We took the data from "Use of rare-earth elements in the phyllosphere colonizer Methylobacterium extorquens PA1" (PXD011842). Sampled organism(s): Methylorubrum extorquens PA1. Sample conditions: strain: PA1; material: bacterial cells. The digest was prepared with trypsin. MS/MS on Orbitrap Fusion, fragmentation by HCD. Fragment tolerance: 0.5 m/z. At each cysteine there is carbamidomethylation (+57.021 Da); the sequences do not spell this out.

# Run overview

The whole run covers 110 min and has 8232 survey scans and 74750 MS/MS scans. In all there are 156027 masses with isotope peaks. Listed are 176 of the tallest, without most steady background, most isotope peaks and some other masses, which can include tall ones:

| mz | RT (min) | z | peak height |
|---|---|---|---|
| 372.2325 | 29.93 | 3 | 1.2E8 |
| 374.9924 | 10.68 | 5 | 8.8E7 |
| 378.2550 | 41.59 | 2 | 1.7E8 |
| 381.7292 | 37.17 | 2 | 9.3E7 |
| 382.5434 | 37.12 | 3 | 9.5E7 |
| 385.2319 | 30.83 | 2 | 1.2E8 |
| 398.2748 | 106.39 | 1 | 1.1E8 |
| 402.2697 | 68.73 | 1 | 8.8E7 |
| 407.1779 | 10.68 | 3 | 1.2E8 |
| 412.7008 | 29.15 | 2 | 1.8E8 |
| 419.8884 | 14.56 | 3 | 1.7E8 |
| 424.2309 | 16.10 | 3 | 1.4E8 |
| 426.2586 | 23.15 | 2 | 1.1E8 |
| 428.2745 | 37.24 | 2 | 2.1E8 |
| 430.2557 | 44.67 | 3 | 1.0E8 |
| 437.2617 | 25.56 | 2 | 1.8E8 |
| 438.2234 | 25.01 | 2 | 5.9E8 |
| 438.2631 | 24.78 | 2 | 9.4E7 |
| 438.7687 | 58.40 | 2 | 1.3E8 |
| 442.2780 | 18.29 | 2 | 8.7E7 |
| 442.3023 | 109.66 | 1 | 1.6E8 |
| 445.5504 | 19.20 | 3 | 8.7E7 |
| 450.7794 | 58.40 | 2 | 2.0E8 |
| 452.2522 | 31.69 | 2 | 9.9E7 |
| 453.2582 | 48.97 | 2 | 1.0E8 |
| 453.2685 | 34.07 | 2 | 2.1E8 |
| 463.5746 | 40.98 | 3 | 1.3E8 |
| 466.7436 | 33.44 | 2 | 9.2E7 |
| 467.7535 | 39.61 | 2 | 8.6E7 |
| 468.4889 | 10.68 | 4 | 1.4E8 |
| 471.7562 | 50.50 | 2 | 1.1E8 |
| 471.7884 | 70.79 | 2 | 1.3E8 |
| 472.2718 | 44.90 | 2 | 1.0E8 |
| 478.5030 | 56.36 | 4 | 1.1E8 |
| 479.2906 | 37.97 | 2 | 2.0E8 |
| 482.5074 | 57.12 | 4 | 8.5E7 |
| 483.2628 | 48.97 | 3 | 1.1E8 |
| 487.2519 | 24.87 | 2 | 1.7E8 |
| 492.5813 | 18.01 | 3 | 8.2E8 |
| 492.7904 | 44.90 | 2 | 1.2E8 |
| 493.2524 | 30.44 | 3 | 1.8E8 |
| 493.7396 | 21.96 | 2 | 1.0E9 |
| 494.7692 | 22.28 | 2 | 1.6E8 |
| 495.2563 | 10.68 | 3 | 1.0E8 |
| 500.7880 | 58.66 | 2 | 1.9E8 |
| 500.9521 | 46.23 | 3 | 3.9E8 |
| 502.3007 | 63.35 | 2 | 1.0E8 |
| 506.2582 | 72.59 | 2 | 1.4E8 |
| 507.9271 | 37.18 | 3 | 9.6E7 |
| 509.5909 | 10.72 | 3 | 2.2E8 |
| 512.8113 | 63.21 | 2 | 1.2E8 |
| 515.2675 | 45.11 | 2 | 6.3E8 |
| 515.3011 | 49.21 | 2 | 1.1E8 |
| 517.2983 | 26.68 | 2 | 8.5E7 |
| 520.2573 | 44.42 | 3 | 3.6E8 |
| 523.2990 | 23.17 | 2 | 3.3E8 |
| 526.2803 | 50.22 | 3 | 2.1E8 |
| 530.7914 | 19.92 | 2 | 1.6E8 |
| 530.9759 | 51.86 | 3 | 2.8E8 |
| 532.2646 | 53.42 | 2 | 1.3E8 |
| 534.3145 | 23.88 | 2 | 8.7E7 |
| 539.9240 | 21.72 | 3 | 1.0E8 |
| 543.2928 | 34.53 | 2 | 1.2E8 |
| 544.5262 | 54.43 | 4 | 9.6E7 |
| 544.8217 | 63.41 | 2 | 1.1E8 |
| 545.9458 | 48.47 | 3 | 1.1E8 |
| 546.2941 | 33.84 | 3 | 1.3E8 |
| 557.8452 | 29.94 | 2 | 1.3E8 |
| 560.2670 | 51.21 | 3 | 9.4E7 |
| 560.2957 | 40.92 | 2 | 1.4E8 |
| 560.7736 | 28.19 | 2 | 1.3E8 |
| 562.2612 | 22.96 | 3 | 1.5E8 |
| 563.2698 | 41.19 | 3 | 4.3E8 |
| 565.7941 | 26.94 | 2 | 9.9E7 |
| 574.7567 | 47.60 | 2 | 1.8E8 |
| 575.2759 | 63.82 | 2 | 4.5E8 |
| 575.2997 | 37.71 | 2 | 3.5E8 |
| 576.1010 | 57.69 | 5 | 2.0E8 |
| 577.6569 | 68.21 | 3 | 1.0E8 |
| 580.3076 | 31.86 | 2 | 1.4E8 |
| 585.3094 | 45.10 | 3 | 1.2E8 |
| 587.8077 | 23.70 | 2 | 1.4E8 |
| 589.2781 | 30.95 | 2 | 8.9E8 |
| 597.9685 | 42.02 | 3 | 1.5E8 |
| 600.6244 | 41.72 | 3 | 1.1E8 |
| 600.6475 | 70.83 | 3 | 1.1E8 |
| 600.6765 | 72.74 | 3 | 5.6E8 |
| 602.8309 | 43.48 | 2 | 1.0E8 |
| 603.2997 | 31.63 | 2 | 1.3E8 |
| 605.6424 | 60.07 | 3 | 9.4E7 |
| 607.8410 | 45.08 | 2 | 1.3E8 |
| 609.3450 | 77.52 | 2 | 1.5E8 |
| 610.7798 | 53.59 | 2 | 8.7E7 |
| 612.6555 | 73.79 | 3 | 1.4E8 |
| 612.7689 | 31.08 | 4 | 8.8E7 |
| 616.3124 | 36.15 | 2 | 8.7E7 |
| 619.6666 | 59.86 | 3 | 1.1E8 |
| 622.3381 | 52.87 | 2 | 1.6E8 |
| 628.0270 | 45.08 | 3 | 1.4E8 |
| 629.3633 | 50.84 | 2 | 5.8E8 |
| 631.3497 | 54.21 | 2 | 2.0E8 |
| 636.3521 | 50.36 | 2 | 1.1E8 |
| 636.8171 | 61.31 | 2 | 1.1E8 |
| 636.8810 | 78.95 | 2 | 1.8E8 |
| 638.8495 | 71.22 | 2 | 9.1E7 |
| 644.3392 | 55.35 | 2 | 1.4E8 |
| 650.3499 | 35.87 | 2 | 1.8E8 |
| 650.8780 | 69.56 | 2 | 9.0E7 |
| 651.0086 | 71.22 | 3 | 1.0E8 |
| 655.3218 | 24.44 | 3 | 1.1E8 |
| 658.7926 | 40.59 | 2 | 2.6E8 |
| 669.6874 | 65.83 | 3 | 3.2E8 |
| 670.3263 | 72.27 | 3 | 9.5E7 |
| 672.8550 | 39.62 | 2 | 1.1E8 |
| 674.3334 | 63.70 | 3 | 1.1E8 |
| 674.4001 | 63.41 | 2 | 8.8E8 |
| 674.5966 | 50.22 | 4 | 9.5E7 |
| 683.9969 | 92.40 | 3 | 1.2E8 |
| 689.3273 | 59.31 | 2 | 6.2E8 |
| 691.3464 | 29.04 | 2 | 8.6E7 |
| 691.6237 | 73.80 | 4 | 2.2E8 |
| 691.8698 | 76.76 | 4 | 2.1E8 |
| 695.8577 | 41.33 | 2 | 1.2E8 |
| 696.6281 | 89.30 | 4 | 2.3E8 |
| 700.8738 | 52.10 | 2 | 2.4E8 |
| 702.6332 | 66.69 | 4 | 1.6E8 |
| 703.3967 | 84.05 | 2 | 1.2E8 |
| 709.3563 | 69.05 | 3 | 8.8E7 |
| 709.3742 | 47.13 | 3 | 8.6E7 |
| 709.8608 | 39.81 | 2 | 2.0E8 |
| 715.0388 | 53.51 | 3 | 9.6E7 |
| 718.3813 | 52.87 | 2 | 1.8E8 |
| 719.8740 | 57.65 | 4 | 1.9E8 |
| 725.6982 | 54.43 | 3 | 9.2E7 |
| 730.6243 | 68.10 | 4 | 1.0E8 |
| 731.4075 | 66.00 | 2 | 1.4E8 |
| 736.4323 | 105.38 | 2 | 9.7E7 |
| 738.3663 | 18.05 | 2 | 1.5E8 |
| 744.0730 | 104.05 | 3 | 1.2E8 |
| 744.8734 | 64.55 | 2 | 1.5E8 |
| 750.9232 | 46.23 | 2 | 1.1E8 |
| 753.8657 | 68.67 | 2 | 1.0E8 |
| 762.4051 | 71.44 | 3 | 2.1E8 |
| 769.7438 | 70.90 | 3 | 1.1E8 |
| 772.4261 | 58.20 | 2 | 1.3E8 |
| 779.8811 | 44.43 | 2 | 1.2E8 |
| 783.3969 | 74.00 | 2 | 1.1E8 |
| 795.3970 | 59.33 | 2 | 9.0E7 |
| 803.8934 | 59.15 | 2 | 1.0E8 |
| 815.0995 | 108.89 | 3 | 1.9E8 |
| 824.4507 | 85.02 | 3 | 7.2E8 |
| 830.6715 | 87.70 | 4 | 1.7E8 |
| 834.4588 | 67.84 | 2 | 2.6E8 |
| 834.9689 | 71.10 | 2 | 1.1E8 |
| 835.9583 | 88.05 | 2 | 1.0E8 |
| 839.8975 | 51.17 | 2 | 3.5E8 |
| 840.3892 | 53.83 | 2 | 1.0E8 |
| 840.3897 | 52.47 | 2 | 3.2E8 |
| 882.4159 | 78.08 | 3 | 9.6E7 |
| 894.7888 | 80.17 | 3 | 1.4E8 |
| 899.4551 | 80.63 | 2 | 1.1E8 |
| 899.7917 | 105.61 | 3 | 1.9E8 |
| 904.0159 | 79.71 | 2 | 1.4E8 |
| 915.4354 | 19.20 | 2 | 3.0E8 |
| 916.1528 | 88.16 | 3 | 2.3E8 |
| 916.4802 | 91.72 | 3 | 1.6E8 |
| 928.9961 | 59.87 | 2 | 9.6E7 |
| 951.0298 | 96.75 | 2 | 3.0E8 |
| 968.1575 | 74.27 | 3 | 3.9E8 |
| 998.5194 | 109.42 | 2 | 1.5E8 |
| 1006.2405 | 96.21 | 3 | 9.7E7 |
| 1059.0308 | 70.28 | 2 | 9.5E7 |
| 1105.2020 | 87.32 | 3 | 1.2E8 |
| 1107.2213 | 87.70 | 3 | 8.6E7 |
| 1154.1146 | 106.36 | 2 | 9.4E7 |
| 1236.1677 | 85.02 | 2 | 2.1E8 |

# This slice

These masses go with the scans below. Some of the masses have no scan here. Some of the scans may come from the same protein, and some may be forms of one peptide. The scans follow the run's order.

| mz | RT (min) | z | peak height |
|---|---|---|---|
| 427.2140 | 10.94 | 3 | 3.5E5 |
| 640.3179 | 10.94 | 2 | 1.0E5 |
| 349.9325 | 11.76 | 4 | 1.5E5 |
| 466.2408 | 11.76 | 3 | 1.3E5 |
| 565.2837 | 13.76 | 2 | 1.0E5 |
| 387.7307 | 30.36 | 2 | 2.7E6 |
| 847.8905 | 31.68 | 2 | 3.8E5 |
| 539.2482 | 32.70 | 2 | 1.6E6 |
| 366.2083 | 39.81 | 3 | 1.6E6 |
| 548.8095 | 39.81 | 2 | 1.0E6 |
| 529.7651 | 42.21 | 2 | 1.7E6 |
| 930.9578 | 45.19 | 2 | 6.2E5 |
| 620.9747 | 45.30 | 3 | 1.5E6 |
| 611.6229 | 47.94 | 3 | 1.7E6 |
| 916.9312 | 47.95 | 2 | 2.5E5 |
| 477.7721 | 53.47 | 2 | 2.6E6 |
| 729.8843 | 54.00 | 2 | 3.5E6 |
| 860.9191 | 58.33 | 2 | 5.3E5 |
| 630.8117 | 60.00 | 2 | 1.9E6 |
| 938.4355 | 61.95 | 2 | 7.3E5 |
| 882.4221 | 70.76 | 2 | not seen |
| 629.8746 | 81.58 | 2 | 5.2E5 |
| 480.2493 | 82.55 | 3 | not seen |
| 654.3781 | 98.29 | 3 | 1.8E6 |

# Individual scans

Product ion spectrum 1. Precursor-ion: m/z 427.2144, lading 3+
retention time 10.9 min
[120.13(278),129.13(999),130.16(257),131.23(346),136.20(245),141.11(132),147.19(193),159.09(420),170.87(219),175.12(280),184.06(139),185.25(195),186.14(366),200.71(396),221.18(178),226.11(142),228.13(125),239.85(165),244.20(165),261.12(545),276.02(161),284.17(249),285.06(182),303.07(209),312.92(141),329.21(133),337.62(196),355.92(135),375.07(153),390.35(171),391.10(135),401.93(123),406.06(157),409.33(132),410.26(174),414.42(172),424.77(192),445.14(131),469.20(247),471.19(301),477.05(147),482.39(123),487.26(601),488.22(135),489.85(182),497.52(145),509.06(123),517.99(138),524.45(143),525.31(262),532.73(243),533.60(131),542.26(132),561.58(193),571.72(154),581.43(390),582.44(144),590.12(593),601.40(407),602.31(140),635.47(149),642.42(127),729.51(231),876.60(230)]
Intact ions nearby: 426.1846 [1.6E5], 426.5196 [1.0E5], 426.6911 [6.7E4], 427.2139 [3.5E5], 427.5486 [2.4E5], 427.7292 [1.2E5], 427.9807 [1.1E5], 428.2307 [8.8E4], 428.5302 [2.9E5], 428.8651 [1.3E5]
Fragment ions:
120.13 → immonium F
129.13 → y1-H2O
131.23 → a2 or y3^2
141.11 → b2-H2O
147.19 → y1
159.09 → b2
186.14 → y2-H2O
261.12 → y3
303.07 → b4
390.35 → y4
487.26 → y5
488.22 → y5+i
532.73 → y10^2
561.58 → y11^2
590.12 → y12^2
601.40 → y6
602.31 → y6+i
729.51 → y7
876.60 → y8
Best match: TGGSTFKNPEGGK
ID confidence: very strong
Other possibilities: none found
Source protein: UDP-N-acetylenolpyruvoylglucosamine reductase (murB, A9VWV7, Methylorubrum extorquens)

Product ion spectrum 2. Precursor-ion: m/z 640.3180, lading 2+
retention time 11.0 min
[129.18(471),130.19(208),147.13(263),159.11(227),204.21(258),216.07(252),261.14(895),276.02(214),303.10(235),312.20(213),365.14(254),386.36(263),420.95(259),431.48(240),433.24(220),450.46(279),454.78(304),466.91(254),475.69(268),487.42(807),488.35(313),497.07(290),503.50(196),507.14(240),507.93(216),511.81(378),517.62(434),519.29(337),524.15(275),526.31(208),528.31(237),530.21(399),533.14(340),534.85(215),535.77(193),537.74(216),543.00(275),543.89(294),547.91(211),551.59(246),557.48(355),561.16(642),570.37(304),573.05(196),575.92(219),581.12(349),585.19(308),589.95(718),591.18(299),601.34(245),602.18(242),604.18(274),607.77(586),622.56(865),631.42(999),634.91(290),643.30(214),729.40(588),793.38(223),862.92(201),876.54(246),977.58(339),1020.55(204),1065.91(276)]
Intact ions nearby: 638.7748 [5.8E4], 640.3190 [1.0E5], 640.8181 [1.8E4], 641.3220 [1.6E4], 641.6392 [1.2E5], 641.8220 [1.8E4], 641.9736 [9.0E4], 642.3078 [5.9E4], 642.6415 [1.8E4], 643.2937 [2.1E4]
The same neutral mass as scan 1, in a different charge state and at about the same time. Shared peaks include scan 1's b4, y1, y3, y5, y6, y7, y8 and y12^2.
Fragment ions:
129.18 → y1-H2O
147.13 → y1
159.11 → b2
204.21 → y2
216.07 → b3
261.14 → y3
303.10 → b4
365.14 → y7^2
487.42 → y5
488.35 → y5+i
533.14 → y10^2 or b6-H2O
589.95 → y12^2
601.34 → y6
631.42 → prec-H2O^2
729.40 → y7
793.38 → b8
876.54 → y8
977.58 → y9
Best match: TGGSTFKNPEGGK
ID confidence: very strong
Other possibilities: none found
Source protein: UDP-N-acetylenolpyruvoylglucosamine reductase (murB, A9VWV7, Methylorubrum extorquens)

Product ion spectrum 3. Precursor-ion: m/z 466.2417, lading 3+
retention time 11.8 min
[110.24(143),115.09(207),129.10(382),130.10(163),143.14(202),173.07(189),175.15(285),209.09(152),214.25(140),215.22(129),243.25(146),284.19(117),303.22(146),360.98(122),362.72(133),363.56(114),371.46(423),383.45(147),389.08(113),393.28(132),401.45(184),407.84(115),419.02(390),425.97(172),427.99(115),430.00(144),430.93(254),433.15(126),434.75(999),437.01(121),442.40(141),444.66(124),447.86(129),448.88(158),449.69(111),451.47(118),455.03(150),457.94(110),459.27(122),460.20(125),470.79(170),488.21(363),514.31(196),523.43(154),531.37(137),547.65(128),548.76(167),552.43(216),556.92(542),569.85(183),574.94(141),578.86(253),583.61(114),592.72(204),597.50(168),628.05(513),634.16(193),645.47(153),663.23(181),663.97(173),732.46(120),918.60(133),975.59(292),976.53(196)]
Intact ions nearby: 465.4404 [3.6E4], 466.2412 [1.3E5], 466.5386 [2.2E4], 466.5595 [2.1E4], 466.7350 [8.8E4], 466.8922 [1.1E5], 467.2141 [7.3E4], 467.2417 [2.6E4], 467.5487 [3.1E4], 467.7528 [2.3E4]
Fragment ions:
110.24 → immonium H
115.09 → a2
143.14 → b2
175.15 → y1
214.25 → b3
303.22 → y2
419.02 → y11^3
488.21 → y8^2
514.31 → y4-NH3
531.37 → y4
556.92 → y9^2
592.72 → y10^2
628.05 → y11^2
645.47 → y5
732.46 → y6
918.60 → y7
975.59 → y8
976.53 → y8+i
Best match: AAAAHGWSNEVKR
ID confidence: very strong
Other possibilities: none found
Source protein: DUF2059 domain-containing protein (KEC54_11435, A0A2N9ATA8, Methylorubrum extorquens)

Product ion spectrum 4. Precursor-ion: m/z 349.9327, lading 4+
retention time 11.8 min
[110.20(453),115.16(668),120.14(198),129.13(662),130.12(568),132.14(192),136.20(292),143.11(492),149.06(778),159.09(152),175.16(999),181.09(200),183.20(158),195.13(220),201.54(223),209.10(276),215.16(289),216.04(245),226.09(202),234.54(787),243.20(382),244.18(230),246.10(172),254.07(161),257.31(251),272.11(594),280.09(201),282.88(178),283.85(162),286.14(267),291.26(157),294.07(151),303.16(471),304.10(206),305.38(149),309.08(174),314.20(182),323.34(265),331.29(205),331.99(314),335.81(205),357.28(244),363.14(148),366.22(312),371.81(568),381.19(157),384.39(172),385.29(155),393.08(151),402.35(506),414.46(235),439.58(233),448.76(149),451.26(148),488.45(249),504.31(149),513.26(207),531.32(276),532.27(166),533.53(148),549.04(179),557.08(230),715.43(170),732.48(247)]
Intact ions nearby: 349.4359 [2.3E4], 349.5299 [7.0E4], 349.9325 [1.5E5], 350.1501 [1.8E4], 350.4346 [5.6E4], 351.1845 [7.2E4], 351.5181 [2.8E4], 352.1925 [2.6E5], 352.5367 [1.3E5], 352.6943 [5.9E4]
The same neutral mass as scan 3, in a different charge state and at about the same time. Shared peaks include that scan's b2, y1, y2, y4, y6, y8^2 and y9^2.
Fragment ions:
110.20 → immonium H
115.16 → a2
143.11 → b2
159.09 → immonium W
175.16 → y1
303.16 → y2
323.34 → y5^2
371.81 → y9^3
402.35 → y3
488.45 → y8^2
531.32 → y4
557.08 → y9^2
732.48 → y6
Best match: AAAAHGWSNEVKR
ID confidence: very strong
Other possibilities: none found
Source protein: DUF2059 domain-containing protein (KEC54_11435, A0A2N9ATA8, Methylorubrum extorquens)

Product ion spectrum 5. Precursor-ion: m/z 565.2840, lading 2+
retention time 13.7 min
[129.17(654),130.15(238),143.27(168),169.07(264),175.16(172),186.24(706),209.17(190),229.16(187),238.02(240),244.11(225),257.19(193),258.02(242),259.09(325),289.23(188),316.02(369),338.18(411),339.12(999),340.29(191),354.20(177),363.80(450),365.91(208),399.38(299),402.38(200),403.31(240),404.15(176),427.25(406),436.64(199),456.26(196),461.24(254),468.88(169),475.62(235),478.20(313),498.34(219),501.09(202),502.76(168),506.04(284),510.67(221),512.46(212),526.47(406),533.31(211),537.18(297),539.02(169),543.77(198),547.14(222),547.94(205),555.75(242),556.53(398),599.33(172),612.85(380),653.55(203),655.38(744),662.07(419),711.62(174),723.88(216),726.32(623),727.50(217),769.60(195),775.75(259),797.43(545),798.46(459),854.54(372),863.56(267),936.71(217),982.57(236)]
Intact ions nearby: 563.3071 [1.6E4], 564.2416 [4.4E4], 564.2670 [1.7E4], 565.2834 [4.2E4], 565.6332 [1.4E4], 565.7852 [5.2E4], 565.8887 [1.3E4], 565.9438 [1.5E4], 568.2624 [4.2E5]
Fragment ions:
129.17 → a1
257.19 → a3
259.09 → y2-NH3
338.18 → b4-H2O
339.12 → b4-NH3
363.80 → b8^2
404.15 → y4
427.25 → b5
498.34 → a6
526.47 → b6
556.53 → prec-H2O^2
655.38 → b7
726.32 → b8
727.50 → b8+i
797.43 → b9
854.54 → b10
982.57 → b11
Best match: RAGAAVEAAGQE
ID confidence: very strong
Other possibilities: none found
Source protein: 3'(2'),5'-bisphosphate nucleotidase CysQ (KEC54_08815, A0AAX3WJB3, Methylorubrum extorquens)

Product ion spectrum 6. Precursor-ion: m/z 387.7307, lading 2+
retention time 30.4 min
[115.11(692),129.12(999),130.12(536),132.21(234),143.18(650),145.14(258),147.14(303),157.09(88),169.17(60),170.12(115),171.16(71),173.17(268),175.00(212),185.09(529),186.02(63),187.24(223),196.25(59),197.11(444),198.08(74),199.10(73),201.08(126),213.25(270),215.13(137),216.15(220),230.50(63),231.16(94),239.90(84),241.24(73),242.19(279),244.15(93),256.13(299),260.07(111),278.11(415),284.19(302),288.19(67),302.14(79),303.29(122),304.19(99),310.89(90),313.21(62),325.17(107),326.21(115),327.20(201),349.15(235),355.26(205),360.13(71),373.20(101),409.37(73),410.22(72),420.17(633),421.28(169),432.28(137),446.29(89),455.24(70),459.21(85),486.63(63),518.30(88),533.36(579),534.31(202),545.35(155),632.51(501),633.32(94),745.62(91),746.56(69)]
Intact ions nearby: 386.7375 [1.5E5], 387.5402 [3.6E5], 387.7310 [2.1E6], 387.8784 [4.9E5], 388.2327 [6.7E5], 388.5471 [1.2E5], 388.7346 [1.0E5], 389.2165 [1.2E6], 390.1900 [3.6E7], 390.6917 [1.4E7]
Fragment ions:
115.11 → a2
129.12 → y1-H2O
143.18 → b2
147.14 → y1
242.19 → b3
278.11 → y2
349.15 → y3
355.26 → b4
420.17 → y4
421.28 → y4+i
533.36 → y5
534.31 → y5+i
632.51 → y6
633.32 → y6+i
Best match: AAVLAAMK
ID confidence: very strong
Other possibilities: none found
Source protein: DUF2059 domain-containing protein (KEC54_11435, A0A2N9ATA8, Methylorubrum extorquens)

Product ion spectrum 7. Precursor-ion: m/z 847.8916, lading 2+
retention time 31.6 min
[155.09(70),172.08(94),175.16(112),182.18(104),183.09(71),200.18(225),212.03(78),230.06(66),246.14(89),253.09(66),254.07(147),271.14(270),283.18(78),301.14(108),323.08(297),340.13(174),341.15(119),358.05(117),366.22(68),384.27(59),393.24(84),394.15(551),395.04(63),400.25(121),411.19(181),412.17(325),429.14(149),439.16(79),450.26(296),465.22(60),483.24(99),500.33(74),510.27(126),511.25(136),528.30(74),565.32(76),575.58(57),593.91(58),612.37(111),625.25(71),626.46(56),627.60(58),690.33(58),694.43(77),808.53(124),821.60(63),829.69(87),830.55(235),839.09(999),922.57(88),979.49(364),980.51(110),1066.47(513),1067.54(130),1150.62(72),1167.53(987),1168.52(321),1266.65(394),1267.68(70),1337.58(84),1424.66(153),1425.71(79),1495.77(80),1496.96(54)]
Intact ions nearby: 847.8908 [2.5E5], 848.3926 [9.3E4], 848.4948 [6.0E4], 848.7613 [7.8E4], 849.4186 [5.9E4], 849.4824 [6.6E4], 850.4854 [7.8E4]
Fragment ions:
172.08 → a2
175.16 → y1
182.18 → b2-H2O
200.18 → b2
246.14 → y2
253.09 → b3-H2O
254.07 → b3-NH3
271.14 → b3
340.13 → b4-H2O
358.05 → b4
393.24 → y3
411.19 → b5-H2O
412.17 → b5-NH3
429.14 → b5
450.26 → y4
500.33 → a6
510.27 → b6-H2O
511.25 → b6-NH3
528.30 → b6
565.32 → y5
612.37 → b7-NH3
694.43 → y6
808.53 → y7
839.09 → prec-H2O^2
922.57 → y8
979.49 → y9
980.51 → y9+i
1066.47 → y10
1067.54 → y10+i
1150.62 → y11-NH3
1167.53 → y11
1168.52 → y11+i
1266.65 → y12
1267.68 → y12+i
1337.58 → y13
1424.66 → y14
1425.71 → y14+i
1495.77 → y15
1496.96 → y15+i
Best match: QAASAVTSGNNEDGFAR
ID confidence: very strong
Other possibilities: none found
Source protein: Cof-type HAD-IIB family hydrolase (KEC54_19025, A0AAX3WCF3, Methylorubrum extorquens)

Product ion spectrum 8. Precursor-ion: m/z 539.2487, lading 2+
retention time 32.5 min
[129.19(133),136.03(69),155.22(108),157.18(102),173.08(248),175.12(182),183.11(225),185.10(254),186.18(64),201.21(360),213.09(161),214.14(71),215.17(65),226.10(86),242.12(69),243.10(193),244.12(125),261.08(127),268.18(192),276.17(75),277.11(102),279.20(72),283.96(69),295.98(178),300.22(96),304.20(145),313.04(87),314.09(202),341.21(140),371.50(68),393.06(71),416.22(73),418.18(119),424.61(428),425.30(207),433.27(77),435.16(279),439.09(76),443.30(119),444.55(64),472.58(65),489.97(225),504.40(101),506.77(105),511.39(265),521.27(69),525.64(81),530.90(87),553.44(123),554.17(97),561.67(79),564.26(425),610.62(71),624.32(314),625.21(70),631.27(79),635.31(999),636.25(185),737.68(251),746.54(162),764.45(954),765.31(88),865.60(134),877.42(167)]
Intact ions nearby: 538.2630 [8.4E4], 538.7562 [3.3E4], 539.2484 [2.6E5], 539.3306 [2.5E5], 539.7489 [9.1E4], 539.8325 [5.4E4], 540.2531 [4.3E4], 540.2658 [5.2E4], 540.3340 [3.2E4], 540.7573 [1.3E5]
Fragment ions:
157.18 → y1-H2O
173.08 → a2
175.12 → y1
183.11 → b2-H2O
201.21 → b2
304.20 → y2
314.09 → b3
418.18 → y3-NH3
425.30 → b4-H2O
435.16 → y3
443.30 → b4
564.26 → y4
635.31 → y5
636.25 → y5+i
764.45 → y6
765.31 → y6+i
877.42 → y7
Best match: EAIEAEMER
ID confidence: very strong
Other possibilities: none found
Source protein: UDP-N-acetylenolpyruvoylglucosamine reductase (murB, A9VWV7, Methylorubrum extorquens)

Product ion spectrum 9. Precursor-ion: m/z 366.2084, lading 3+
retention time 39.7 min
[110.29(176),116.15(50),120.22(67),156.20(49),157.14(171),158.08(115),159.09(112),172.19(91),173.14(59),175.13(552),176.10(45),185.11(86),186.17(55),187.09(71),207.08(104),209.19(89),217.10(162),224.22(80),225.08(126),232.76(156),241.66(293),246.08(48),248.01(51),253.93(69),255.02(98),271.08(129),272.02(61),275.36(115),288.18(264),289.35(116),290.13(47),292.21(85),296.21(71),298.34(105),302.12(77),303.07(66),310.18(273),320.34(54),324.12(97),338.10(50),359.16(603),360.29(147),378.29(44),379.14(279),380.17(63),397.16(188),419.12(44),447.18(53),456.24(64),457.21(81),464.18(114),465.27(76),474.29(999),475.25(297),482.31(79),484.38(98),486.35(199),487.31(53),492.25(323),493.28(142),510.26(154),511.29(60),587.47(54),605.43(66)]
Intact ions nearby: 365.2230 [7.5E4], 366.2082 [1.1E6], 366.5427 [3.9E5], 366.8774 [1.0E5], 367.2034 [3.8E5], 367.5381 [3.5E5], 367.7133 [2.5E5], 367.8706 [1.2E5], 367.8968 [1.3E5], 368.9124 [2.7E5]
Fragment ions:
157.14 → y1-H2O
175.13 → y1
288.18 → y2
310.18 → b3
359.16 → y3
360.29 → y3+i
379.14 → b4-H2O
380.17 → b4-H2O+i
397.16 → b4
456.24 → y4-H2O
457.21 → y4-NH3
474.29 → y4
475.25 → y4+i
492.25 → b5-H2O
493.28 → b5-H2O+i
510.26 → b5
511.29 → b5+i
587.47 → y5
Best match: TAHSLIDAIR
ID confidence: very strong
Other possibilities: none found
Source protein: UDP-N-acetylenolpyruvoylglucosamine reductase (murB, A9VWV7, Methylorubrum extorquens)

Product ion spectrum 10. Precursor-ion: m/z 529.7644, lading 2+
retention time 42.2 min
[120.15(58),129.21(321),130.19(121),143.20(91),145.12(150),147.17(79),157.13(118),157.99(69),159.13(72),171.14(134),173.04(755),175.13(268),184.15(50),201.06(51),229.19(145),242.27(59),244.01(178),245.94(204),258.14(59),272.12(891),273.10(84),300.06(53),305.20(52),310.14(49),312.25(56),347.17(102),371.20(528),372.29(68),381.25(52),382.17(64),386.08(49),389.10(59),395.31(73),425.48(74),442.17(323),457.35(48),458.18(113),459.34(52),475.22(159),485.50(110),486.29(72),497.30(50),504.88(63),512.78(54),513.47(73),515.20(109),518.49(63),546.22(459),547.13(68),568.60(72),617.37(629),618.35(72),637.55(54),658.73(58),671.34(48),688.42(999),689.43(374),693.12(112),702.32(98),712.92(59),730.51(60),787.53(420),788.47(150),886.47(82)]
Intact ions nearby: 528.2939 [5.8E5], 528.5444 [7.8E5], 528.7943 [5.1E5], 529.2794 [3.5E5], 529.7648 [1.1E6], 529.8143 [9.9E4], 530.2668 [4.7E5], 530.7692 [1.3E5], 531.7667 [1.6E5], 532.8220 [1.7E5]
Fragment ions:
145.12 → a1
157.13 → y1-H2O
173.04 → b1
175.13 → y1
244.01 → a2
272.12 → b2
347.17 → y3
371.20 → b3
372.29 → b3+i
442.17 → b4
458.18 → y4-NH3
475.22 → y4
546.22 → y5
547.13 → y5+i
617.37 → y6
618.35 → y6+i
671.34 → y7-NH3
688.42 → y7
689.43 → y7+i
787.53 → y8
788.47 → y8+i
886.47 → y9
Best match: [Carbamyl]-EVVAAAQGDR
ID confidence: strong
Other possibilities: none found
Source protein: DUF2059 domain-containing protein (KEC54_11435, A0A2N9ATA8, Methylorubrum extorquens)

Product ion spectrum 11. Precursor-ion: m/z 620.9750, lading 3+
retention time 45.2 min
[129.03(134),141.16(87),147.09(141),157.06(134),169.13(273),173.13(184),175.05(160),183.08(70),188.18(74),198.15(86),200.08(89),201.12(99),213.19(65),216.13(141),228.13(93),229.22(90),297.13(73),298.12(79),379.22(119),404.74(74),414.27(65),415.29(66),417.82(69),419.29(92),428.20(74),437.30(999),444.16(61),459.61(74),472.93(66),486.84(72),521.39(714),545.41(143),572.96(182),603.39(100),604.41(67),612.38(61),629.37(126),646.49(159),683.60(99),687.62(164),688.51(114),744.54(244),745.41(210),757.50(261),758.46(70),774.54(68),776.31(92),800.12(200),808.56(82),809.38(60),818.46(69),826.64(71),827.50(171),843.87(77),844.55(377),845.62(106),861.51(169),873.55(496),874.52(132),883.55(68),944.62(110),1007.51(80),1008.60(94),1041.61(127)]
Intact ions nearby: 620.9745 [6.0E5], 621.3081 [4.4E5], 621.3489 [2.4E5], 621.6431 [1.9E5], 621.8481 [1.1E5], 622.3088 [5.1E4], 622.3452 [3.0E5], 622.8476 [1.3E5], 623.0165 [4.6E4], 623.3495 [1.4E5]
Fragment ions:
147.09 → a2
175.05 → b2 or y1
228.13 → b3-H2O
545.41 → y5
572.96 → y10^2
744.54 → y13^2
757.50 → y7
758.46 → y7+i
808.56 → y14^2
827.50 → y8-NH3
844.55 → y8
845.62 → y8+i
1007.51 → y9
Best match: SSAQITEHYSPDTLVGR
ID confidence: very strong
Other possibilities: none found
Source protein: tRNA-binding protein (KEC54_08960, A0AAX3WM52, Methylorubrum extorquens)

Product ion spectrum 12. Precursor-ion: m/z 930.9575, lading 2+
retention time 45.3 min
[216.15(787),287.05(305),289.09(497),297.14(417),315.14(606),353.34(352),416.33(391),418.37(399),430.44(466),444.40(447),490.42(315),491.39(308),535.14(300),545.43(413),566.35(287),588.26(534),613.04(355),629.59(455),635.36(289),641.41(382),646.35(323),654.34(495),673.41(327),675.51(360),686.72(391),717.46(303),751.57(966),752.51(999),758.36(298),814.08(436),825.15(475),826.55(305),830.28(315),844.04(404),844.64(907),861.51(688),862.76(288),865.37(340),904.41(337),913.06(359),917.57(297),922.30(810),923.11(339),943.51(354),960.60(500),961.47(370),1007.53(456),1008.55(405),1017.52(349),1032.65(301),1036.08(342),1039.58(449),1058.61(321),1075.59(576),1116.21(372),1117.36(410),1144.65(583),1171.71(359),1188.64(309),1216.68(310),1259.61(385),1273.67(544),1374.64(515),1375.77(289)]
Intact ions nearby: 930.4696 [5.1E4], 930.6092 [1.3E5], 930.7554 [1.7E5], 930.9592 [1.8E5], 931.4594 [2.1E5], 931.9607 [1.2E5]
The same neutral mass as scan 11, in a different charge state and at about the same time. The peaks in common include that scan's y5, y8 and y9.
Fragment ions:
444.40 → y4
545.43 → y5
588.26 → b6
717.46 → b7
844.04 → y15^2 or b16^2
844.64 → y8
922.30 → prec-H2O^2
1007.53 → y9
1017.52 → b9
1144.65 → y10
1273.67 → y11
1374.64 → y12
1375.77 → y12+i
Best match: SSAQITEHYSPDTLVGR
ID confidence: very strong
Other possibilities: none found
Source protein: tRNA-binding protein (KEC54_08960, A0AAX3WM52, Methylorubrum extorquens)

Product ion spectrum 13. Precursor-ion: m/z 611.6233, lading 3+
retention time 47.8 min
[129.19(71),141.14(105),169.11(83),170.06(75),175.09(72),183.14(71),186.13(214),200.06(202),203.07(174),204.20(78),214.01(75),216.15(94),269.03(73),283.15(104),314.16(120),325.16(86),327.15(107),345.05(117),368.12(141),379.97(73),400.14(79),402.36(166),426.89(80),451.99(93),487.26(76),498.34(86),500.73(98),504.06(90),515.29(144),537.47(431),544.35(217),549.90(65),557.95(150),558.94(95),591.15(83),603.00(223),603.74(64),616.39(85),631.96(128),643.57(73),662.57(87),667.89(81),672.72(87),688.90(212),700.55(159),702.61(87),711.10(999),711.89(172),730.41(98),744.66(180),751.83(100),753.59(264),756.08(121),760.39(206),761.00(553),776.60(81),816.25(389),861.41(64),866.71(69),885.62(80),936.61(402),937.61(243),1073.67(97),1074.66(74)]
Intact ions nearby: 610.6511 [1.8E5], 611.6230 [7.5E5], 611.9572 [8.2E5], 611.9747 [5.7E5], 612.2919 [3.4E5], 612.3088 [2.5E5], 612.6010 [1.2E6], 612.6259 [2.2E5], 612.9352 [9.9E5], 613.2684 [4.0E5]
Fragment ions:
175.09 → y1
186.13 → b3
314.16 → b4
402.36 → y3
498.34 → y4-NH3
515.29 → y4
537.47 → y8^2
603.00 → y9^2
662.57 → y5
711.10 → y11^2
760.39 → b8 or y12^2
776.60 → y6
936.61 → y7
937.61 → y7+i
1073.67 → y8
1074.66 → y8+i
Best match: GGAQVSEMHCNFLINR
ID confidence: very strong
Other possibilities: none found
Source protein: UDP-N-acetylenolpyruvoylglucosamine reductase (murB, A9VWV7, Methylorubrum extorquens)

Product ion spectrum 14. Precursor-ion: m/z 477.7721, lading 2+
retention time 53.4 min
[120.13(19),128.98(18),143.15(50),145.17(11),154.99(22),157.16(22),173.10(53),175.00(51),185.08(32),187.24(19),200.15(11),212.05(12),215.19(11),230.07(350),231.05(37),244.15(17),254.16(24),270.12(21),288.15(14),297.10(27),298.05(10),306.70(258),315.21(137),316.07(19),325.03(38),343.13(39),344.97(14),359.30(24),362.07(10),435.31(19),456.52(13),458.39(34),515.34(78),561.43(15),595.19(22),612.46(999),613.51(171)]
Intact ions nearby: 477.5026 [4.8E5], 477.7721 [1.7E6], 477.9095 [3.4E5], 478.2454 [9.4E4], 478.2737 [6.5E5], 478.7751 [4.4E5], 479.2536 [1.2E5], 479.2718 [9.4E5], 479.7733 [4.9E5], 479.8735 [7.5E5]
Fragment ions:
154.99 → b2-H2O
157.16 → y1-H2O
173.10 → b2
175.00 → y1
230.07 → b3
306.70 → y6^2
315.21 → a4
343.13 → b4
359.30 → y3
458.39 → y4
515.34 → y5
612.46 → y6
613.51 → y6+i
Best match: DGGIPGVAIR
ID confidence: very strong
Other possibilities: none found
Source protein: UDP-N-acetylenolpyruvoylglucosamine reductase (murB, A9VWV7, Methylorubrum extorquens)

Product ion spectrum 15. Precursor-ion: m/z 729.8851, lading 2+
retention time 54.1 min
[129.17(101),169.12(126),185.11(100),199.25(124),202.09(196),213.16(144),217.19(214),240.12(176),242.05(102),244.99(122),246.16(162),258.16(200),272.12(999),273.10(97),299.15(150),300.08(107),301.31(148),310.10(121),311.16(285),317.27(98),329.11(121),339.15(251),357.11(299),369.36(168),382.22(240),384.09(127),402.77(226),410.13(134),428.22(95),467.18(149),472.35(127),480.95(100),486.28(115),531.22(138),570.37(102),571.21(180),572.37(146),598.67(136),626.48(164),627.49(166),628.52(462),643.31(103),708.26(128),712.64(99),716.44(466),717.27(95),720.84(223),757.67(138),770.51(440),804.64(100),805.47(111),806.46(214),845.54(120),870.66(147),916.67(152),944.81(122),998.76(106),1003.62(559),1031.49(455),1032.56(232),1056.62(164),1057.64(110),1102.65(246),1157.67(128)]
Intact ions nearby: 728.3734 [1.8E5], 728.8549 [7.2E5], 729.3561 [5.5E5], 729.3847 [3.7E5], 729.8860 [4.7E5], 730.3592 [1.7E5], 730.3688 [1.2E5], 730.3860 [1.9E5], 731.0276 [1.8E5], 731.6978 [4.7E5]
Fragment ions:
129.17 → a2
240.12 → b3-H2O
246.16 → y2
258.16 → b3
339.15 → b4-H2O
472.35 → y4
716.44 → y6
717.27 → y6+i
720.84 → prec-H2O^2
845.54 → y7
1003.62 → y9
1056.62 → a11
1102.65 → y10
Best match: VGTVVSAEPFPEAR
ID confidence: very strong
Other possibilities: none found
Source protein: tRNA-binding protein (KEC54_08960, A0AAX3WM52, Methylorubrum extorquens)

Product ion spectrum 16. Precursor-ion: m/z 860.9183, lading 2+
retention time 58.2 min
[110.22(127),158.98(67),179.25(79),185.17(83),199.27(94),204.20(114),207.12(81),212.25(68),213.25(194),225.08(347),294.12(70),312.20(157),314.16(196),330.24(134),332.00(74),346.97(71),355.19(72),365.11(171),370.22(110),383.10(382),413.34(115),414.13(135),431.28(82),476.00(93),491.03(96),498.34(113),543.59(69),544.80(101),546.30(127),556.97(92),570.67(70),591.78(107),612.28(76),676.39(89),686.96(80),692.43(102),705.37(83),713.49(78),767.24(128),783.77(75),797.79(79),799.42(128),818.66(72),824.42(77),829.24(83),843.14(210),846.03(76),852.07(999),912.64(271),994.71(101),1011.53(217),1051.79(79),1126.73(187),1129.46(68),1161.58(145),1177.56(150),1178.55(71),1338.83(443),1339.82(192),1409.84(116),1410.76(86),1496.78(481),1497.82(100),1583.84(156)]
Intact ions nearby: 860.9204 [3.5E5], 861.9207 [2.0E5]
Fragment ions:
207.12 → b2-H2O
225.08 → b2
294.12 → b3-H2O
312.20 → b3
355.19 → a4
365.11 → b4-H2O
383.10 → b4
612.28 → y11-H2O^2
692.43 → b7-H2O
705.37 → y13^2
799.42 → y7
852.07 → prec-H2O^2
912.64 → y8
1011.53 → y9
1051.79 → b10-H2O
1126.73 → y10
1338.83 → y12
1339.82 → y12+i
1409.84 → y13
1410.76 → y13+i
1496.78 → y14
1497.82 → y14+i
1583.84 → y15
Best match: HSSAPDDVIFTGATFR
ID confidence: very strong
Other possibilities: none found
Source protein: UDP-N-acetylenolpyruvoylglucosamine reductase (murB, A9VWV7, Methylorubrum extorquens)

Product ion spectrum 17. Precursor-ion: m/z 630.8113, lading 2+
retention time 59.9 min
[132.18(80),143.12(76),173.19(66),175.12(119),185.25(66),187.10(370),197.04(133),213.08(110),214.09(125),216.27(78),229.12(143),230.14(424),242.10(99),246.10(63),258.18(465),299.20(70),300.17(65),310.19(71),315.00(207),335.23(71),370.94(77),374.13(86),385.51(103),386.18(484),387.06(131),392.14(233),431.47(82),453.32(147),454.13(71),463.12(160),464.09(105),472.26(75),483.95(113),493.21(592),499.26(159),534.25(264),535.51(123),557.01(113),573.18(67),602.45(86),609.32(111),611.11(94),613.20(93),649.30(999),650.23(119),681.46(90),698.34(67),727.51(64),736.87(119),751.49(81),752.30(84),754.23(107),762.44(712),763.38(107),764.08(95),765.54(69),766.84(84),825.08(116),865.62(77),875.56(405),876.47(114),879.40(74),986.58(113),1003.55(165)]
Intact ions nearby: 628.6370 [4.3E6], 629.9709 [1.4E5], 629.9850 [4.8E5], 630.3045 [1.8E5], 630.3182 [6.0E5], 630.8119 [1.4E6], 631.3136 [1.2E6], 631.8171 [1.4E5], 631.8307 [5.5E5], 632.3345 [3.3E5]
Fragment ions:
175.12 → y1
230.14 → a2
258.18 → b2
335.23 → y2
374.13 → y3-H2O
386.18 → b3
387.06 → b3+i
392.14 → y3
463.12 → y4
493.21 → y9-H2O^2
499.26 → b4
534.25 → y5
649.30 → y6
650.23 → y6+i
727.51 → b6
762.44 → y7
763.38 → y7+i
875.56 → y8
876.47 → y8+i
1003.55 → y9
Best match: AWQLIDAAGCR
ID confidence: very strong
Other possibilities: none found
Source protein: UDP-N-acetylenolpyruvoylglucosamine reductase (murB, A9VWV7, Methylorubrum extorquens)

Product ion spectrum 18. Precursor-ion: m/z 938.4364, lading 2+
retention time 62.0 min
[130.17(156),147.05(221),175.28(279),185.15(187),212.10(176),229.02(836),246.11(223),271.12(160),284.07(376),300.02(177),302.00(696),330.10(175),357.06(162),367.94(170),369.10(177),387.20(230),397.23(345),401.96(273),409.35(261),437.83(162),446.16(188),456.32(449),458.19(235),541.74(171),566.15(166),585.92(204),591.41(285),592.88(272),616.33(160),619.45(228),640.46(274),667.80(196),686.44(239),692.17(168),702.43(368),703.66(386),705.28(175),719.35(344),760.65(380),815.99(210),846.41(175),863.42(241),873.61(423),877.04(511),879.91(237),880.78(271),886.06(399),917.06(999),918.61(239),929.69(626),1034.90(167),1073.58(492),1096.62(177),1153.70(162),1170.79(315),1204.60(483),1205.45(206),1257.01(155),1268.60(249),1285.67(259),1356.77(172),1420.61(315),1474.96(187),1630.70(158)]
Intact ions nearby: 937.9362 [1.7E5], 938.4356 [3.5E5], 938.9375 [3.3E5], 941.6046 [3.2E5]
Against scan 13, the neutral mass is about 43.01 Da heavier. Recurring here: scan 13's y1 and y8. Moved by the same mass: that scan's b3 to 229.02, b4 to 357.06.
Fragment ions:
130.17 → a2
175.28 → y1
229.02 → b3
271.12 → y2-H2O
357.06 → b4
456.32 → b5
760.65 → y12^2
918.61 → y7-H2O
929.69 → prec-H2O^2
1073.58 → y8
1204.60 → y9
1205.45 → y9+i
1420.61 → y11
1630.70 → y13-NH3
Best match: [Carbamyl]-GGAQVSEMHCNFLINR
ID confidence: moderate
Other possibilities: none found
Source protein: UDP-N-acetylenolpyruvoylglucosamine reductase (murB, A9VWV7, Methylorubrum extorquens), if the peptide is right

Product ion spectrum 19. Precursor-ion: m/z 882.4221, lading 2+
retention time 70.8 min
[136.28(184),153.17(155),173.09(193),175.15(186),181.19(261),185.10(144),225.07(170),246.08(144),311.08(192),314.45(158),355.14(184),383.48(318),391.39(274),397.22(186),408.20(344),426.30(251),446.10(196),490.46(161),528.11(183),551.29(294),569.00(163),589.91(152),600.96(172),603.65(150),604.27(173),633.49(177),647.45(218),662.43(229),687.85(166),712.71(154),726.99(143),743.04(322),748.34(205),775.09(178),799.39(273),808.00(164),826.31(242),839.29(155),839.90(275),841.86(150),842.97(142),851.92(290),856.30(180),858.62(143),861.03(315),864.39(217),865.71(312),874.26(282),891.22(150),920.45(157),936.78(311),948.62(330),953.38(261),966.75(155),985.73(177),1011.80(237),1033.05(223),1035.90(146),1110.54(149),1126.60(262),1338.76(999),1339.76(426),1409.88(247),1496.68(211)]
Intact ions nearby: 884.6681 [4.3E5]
Against scan 16, the neutral mass is about 43.01 Da heavier. The peaks in common include scan 16's y7, y9, y10, y12, y13 and y14. Shifted by that mass: scan 16's b3 to 355.14, b4 to 426.30.
Fragment ions:
153.17 → a1
175.15 → y1
181.19 → b1
355.14 → b3
408.20 → b4-H2O
426.30 → b4
551.29 → y5
799.39 → y7
1011.80 → y9
1126.60 → y10
1338.76 → y12
1339.76 → y12+i
1409.88 → y13
1496.68 → y14
Best match: [Carbamyl]-HSSAPDDVIFTGATFR
ID confidence: strong
Other possibilities: none found
Source protein: UDP-N-acetylenolpyruvoylglucosamine reductase (murB, A9VWV7, Methylorubrum extorquens)

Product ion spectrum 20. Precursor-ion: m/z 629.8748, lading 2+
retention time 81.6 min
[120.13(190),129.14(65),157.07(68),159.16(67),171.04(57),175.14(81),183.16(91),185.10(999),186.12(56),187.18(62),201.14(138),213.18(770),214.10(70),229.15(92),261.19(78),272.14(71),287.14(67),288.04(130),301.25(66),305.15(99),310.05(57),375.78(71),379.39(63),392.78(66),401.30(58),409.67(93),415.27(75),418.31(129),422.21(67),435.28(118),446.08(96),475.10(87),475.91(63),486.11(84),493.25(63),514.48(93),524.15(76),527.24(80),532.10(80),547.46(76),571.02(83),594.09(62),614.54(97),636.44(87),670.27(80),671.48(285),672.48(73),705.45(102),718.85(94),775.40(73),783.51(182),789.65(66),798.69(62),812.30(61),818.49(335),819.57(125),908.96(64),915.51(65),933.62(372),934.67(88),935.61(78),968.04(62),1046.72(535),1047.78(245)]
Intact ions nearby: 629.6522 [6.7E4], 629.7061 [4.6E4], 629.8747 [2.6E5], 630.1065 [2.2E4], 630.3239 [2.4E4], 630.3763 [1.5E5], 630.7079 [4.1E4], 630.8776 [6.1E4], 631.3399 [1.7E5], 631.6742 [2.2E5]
Fragment ions:
120.13 → immonium F
129.14 → y1-H2O
185.10 → a2
213.18 → b2
287.14 → y3-H2O
305.15 → y3
401.30 → y4-NH3
418.31 → y4
614.54 → y6
671.48 → y7
672.48 → y7+i
818.49 → y8
819.57 → y8+i
915.51 → y9-H2O
933.62 → y9
934.67 → y9+i
1046.72 → y10
1047.78 → y10+i
Best match: LVIDFGPVIGTK
ID confidence: very strong
Other possibilities: none found
Source protein: tRNA-binding protein (KEC54_08960, A0AAX3WM52, Methylorubrum extorquens)

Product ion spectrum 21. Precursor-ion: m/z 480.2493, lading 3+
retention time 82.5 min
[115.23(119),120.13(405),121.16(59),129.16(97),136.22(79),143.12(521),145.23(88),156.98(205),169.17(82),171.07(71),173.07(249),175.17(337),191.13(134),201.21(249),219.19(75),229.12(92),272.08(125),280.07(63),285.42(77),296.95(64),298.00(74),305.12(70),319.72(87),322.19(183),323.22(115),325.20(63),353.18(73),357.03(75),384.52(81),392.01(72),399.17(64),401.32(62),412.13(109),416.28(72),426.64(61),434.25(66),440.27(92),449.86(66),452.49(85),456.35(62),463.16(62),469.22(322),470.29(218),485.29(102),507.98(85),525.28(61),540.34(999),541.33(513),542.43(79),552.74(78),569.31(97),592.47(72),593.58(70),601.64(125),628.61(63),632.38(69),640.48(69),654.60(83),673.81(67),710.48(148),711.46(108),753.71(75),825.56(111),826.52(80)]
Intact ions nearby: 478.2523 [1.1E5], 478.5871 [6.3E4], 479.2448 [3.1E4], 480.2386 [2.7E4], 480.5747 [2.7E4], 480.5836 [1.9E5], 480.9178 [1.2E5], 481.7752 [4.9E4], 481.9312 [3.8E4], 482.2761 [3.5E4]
Fragment ions:
120.13 → immonium F
143.12 → b2
175.17 → y1
322.19 → y2
325.20 → b4-H2O
469.22 → y3
540.34 → y4
710.48 → y6
825.56 → y7
Best match: AAAEASLDGLAFFR
ID confidence: very strong
Other possibilities: none found
Source protein: UDP-N-acetylenolpyruvoylglucosamine reductase (murB, A9VWV7, Methylorubrum extorquens)

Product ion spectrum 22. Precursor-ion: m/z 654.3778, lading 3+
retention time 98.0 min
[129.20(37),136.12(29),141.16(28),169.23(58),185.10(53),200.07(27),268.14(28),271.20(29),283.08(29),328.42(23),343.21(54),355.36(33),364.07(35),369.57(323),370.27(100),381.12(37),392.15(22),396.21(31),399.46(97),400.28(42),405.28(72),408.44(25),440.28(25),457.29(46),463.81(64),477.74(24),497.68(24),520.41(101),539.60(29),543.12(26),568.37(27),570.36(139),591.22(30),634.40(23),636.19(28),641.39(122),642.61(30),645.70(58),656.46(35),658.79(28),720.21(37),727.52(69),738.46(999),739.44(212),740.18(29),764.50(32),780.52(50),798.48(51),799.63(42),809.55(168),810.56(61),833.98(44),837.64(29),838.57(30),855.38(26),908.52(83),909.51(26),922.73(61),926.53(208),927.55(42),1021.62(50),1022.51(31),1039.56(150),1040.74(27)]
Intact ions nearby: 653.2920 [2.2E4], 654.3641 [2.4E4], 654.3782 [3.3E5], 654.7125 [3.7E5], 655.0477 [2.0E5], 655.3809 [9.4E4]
Fragment ions: nothing assigned
Best match: unassigned

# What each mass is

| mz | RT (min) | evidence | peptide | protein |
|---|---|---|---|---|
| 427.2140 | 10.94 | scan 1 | TGGSTFKNPEGGK | murB |
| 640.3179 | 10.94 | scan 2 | TGGSTFKNPEGGK | murB |
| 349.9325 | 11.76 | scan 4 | AAAAHGWSNEVKR | DUF2059 domain-containing protein (A0A2N9ATA8) |
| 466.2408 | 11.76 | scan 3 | AAAAHGWSNEVKR | DUF2059 domain-containing protein (A0A2N9ATA8) |
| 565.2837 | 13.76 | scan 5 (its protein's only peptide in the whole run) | RAGAAVEAAGQE | 3'(2'),5'-bisphosphate nucleotidase CysQ (A0AAX3WJB3) (rests on one peptide) |
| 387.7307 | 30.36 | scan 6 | AAVLAAMK | DUF2059 domain-containing protein (A0A2N9ATA8) |
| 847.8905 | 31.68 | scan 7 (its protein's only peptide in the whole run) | QAASAVTSGNNEDGFAR | Cof-type HAD-IIB family hydrolase (A0AAX3WCF3) (rests on one peptide) |
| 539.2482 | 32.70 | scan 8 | EAIEAEMER | murB |
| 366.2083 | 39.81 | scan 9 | TAHSLIDAIR | murB |
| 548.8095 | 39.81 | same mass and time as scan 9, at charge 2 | TAHSLIDAIR | murB |
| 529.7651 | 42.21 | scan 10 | [Carbamyl]-EVVAAAQGDR | DUF2059 domain-containing protein (A0A2N9ATA8) |
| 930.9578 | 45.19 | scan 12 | SSAQITEHYSPDTLVGR | tRNA-binding protein (A0AAX3WM52) |
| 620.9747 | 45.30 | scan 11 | SSAQITEHYSPDTLVGR | tRNA-binding protein (A0AAX3WM52) |
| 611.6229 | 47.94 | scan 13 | GGAQVSEMHCNFLINR | murB |
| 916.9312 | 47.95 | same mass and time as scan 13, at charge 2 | GGAQVSEMHCNFLINR | murB |
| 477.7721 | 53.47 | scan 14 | DGGIPGVAIR | murB |
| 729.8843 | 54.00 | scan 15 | VGTVVSAEPFPEAR | tRNA-binding protein (A0AAX3WM52) |
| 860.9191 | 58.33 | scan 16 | HSSAPDDVIFTGATFR | murB |
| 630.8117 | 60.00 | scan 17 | AWQLIDAAGCR | murB |
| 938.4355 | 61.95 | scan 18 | [Carbamyl]-GGAQVSEMHCNFLINR (uncertain) | murB, if the peptide is right |
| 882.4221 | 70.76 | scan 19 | [Carbamyl]-HSSAPDDVIFTGATFR | murB |
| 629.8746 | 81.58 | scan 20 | LVIDFGPVIGTK | tRNA-binding protein (A0AAX3WM52) |
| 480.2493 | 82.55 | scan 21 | AAAEASLDGLAFFR | murB |
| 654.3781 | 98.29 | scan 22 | unassigned | - |

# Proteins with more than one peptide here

- Scans 1, 2, 8, 9, 13, 14, 16, 17, 19 and 21: 8 peptides of UDP-N-acetylenolpyruvoylglucosamine reductase (murB, A9VWV7, Methylorubrum extorquens). These scans cover residues 2-11, 77-86, 116-129, 180-195, 202-210, 225-248 and 253-268 of its 309 residues. Scan 18 may belong here too.
- Scans 3, 4, 6 and 10: 3 peptides of DUF2059 domain-containing protein (KEC54_11435, A0A2N9ATA8, Methylorubrum extorquens). These scans cover residues 52-69 and 171-183 of its 184 residues.
- Scans 11, 12, 15 and 20: 3 peptides of tRNA-binding protein (KEC54_08960, A0AAX3WM52, Methylorubrum extorquens). These scans cover residues 27-40, 46-57 and 59-75 of its 123 residues.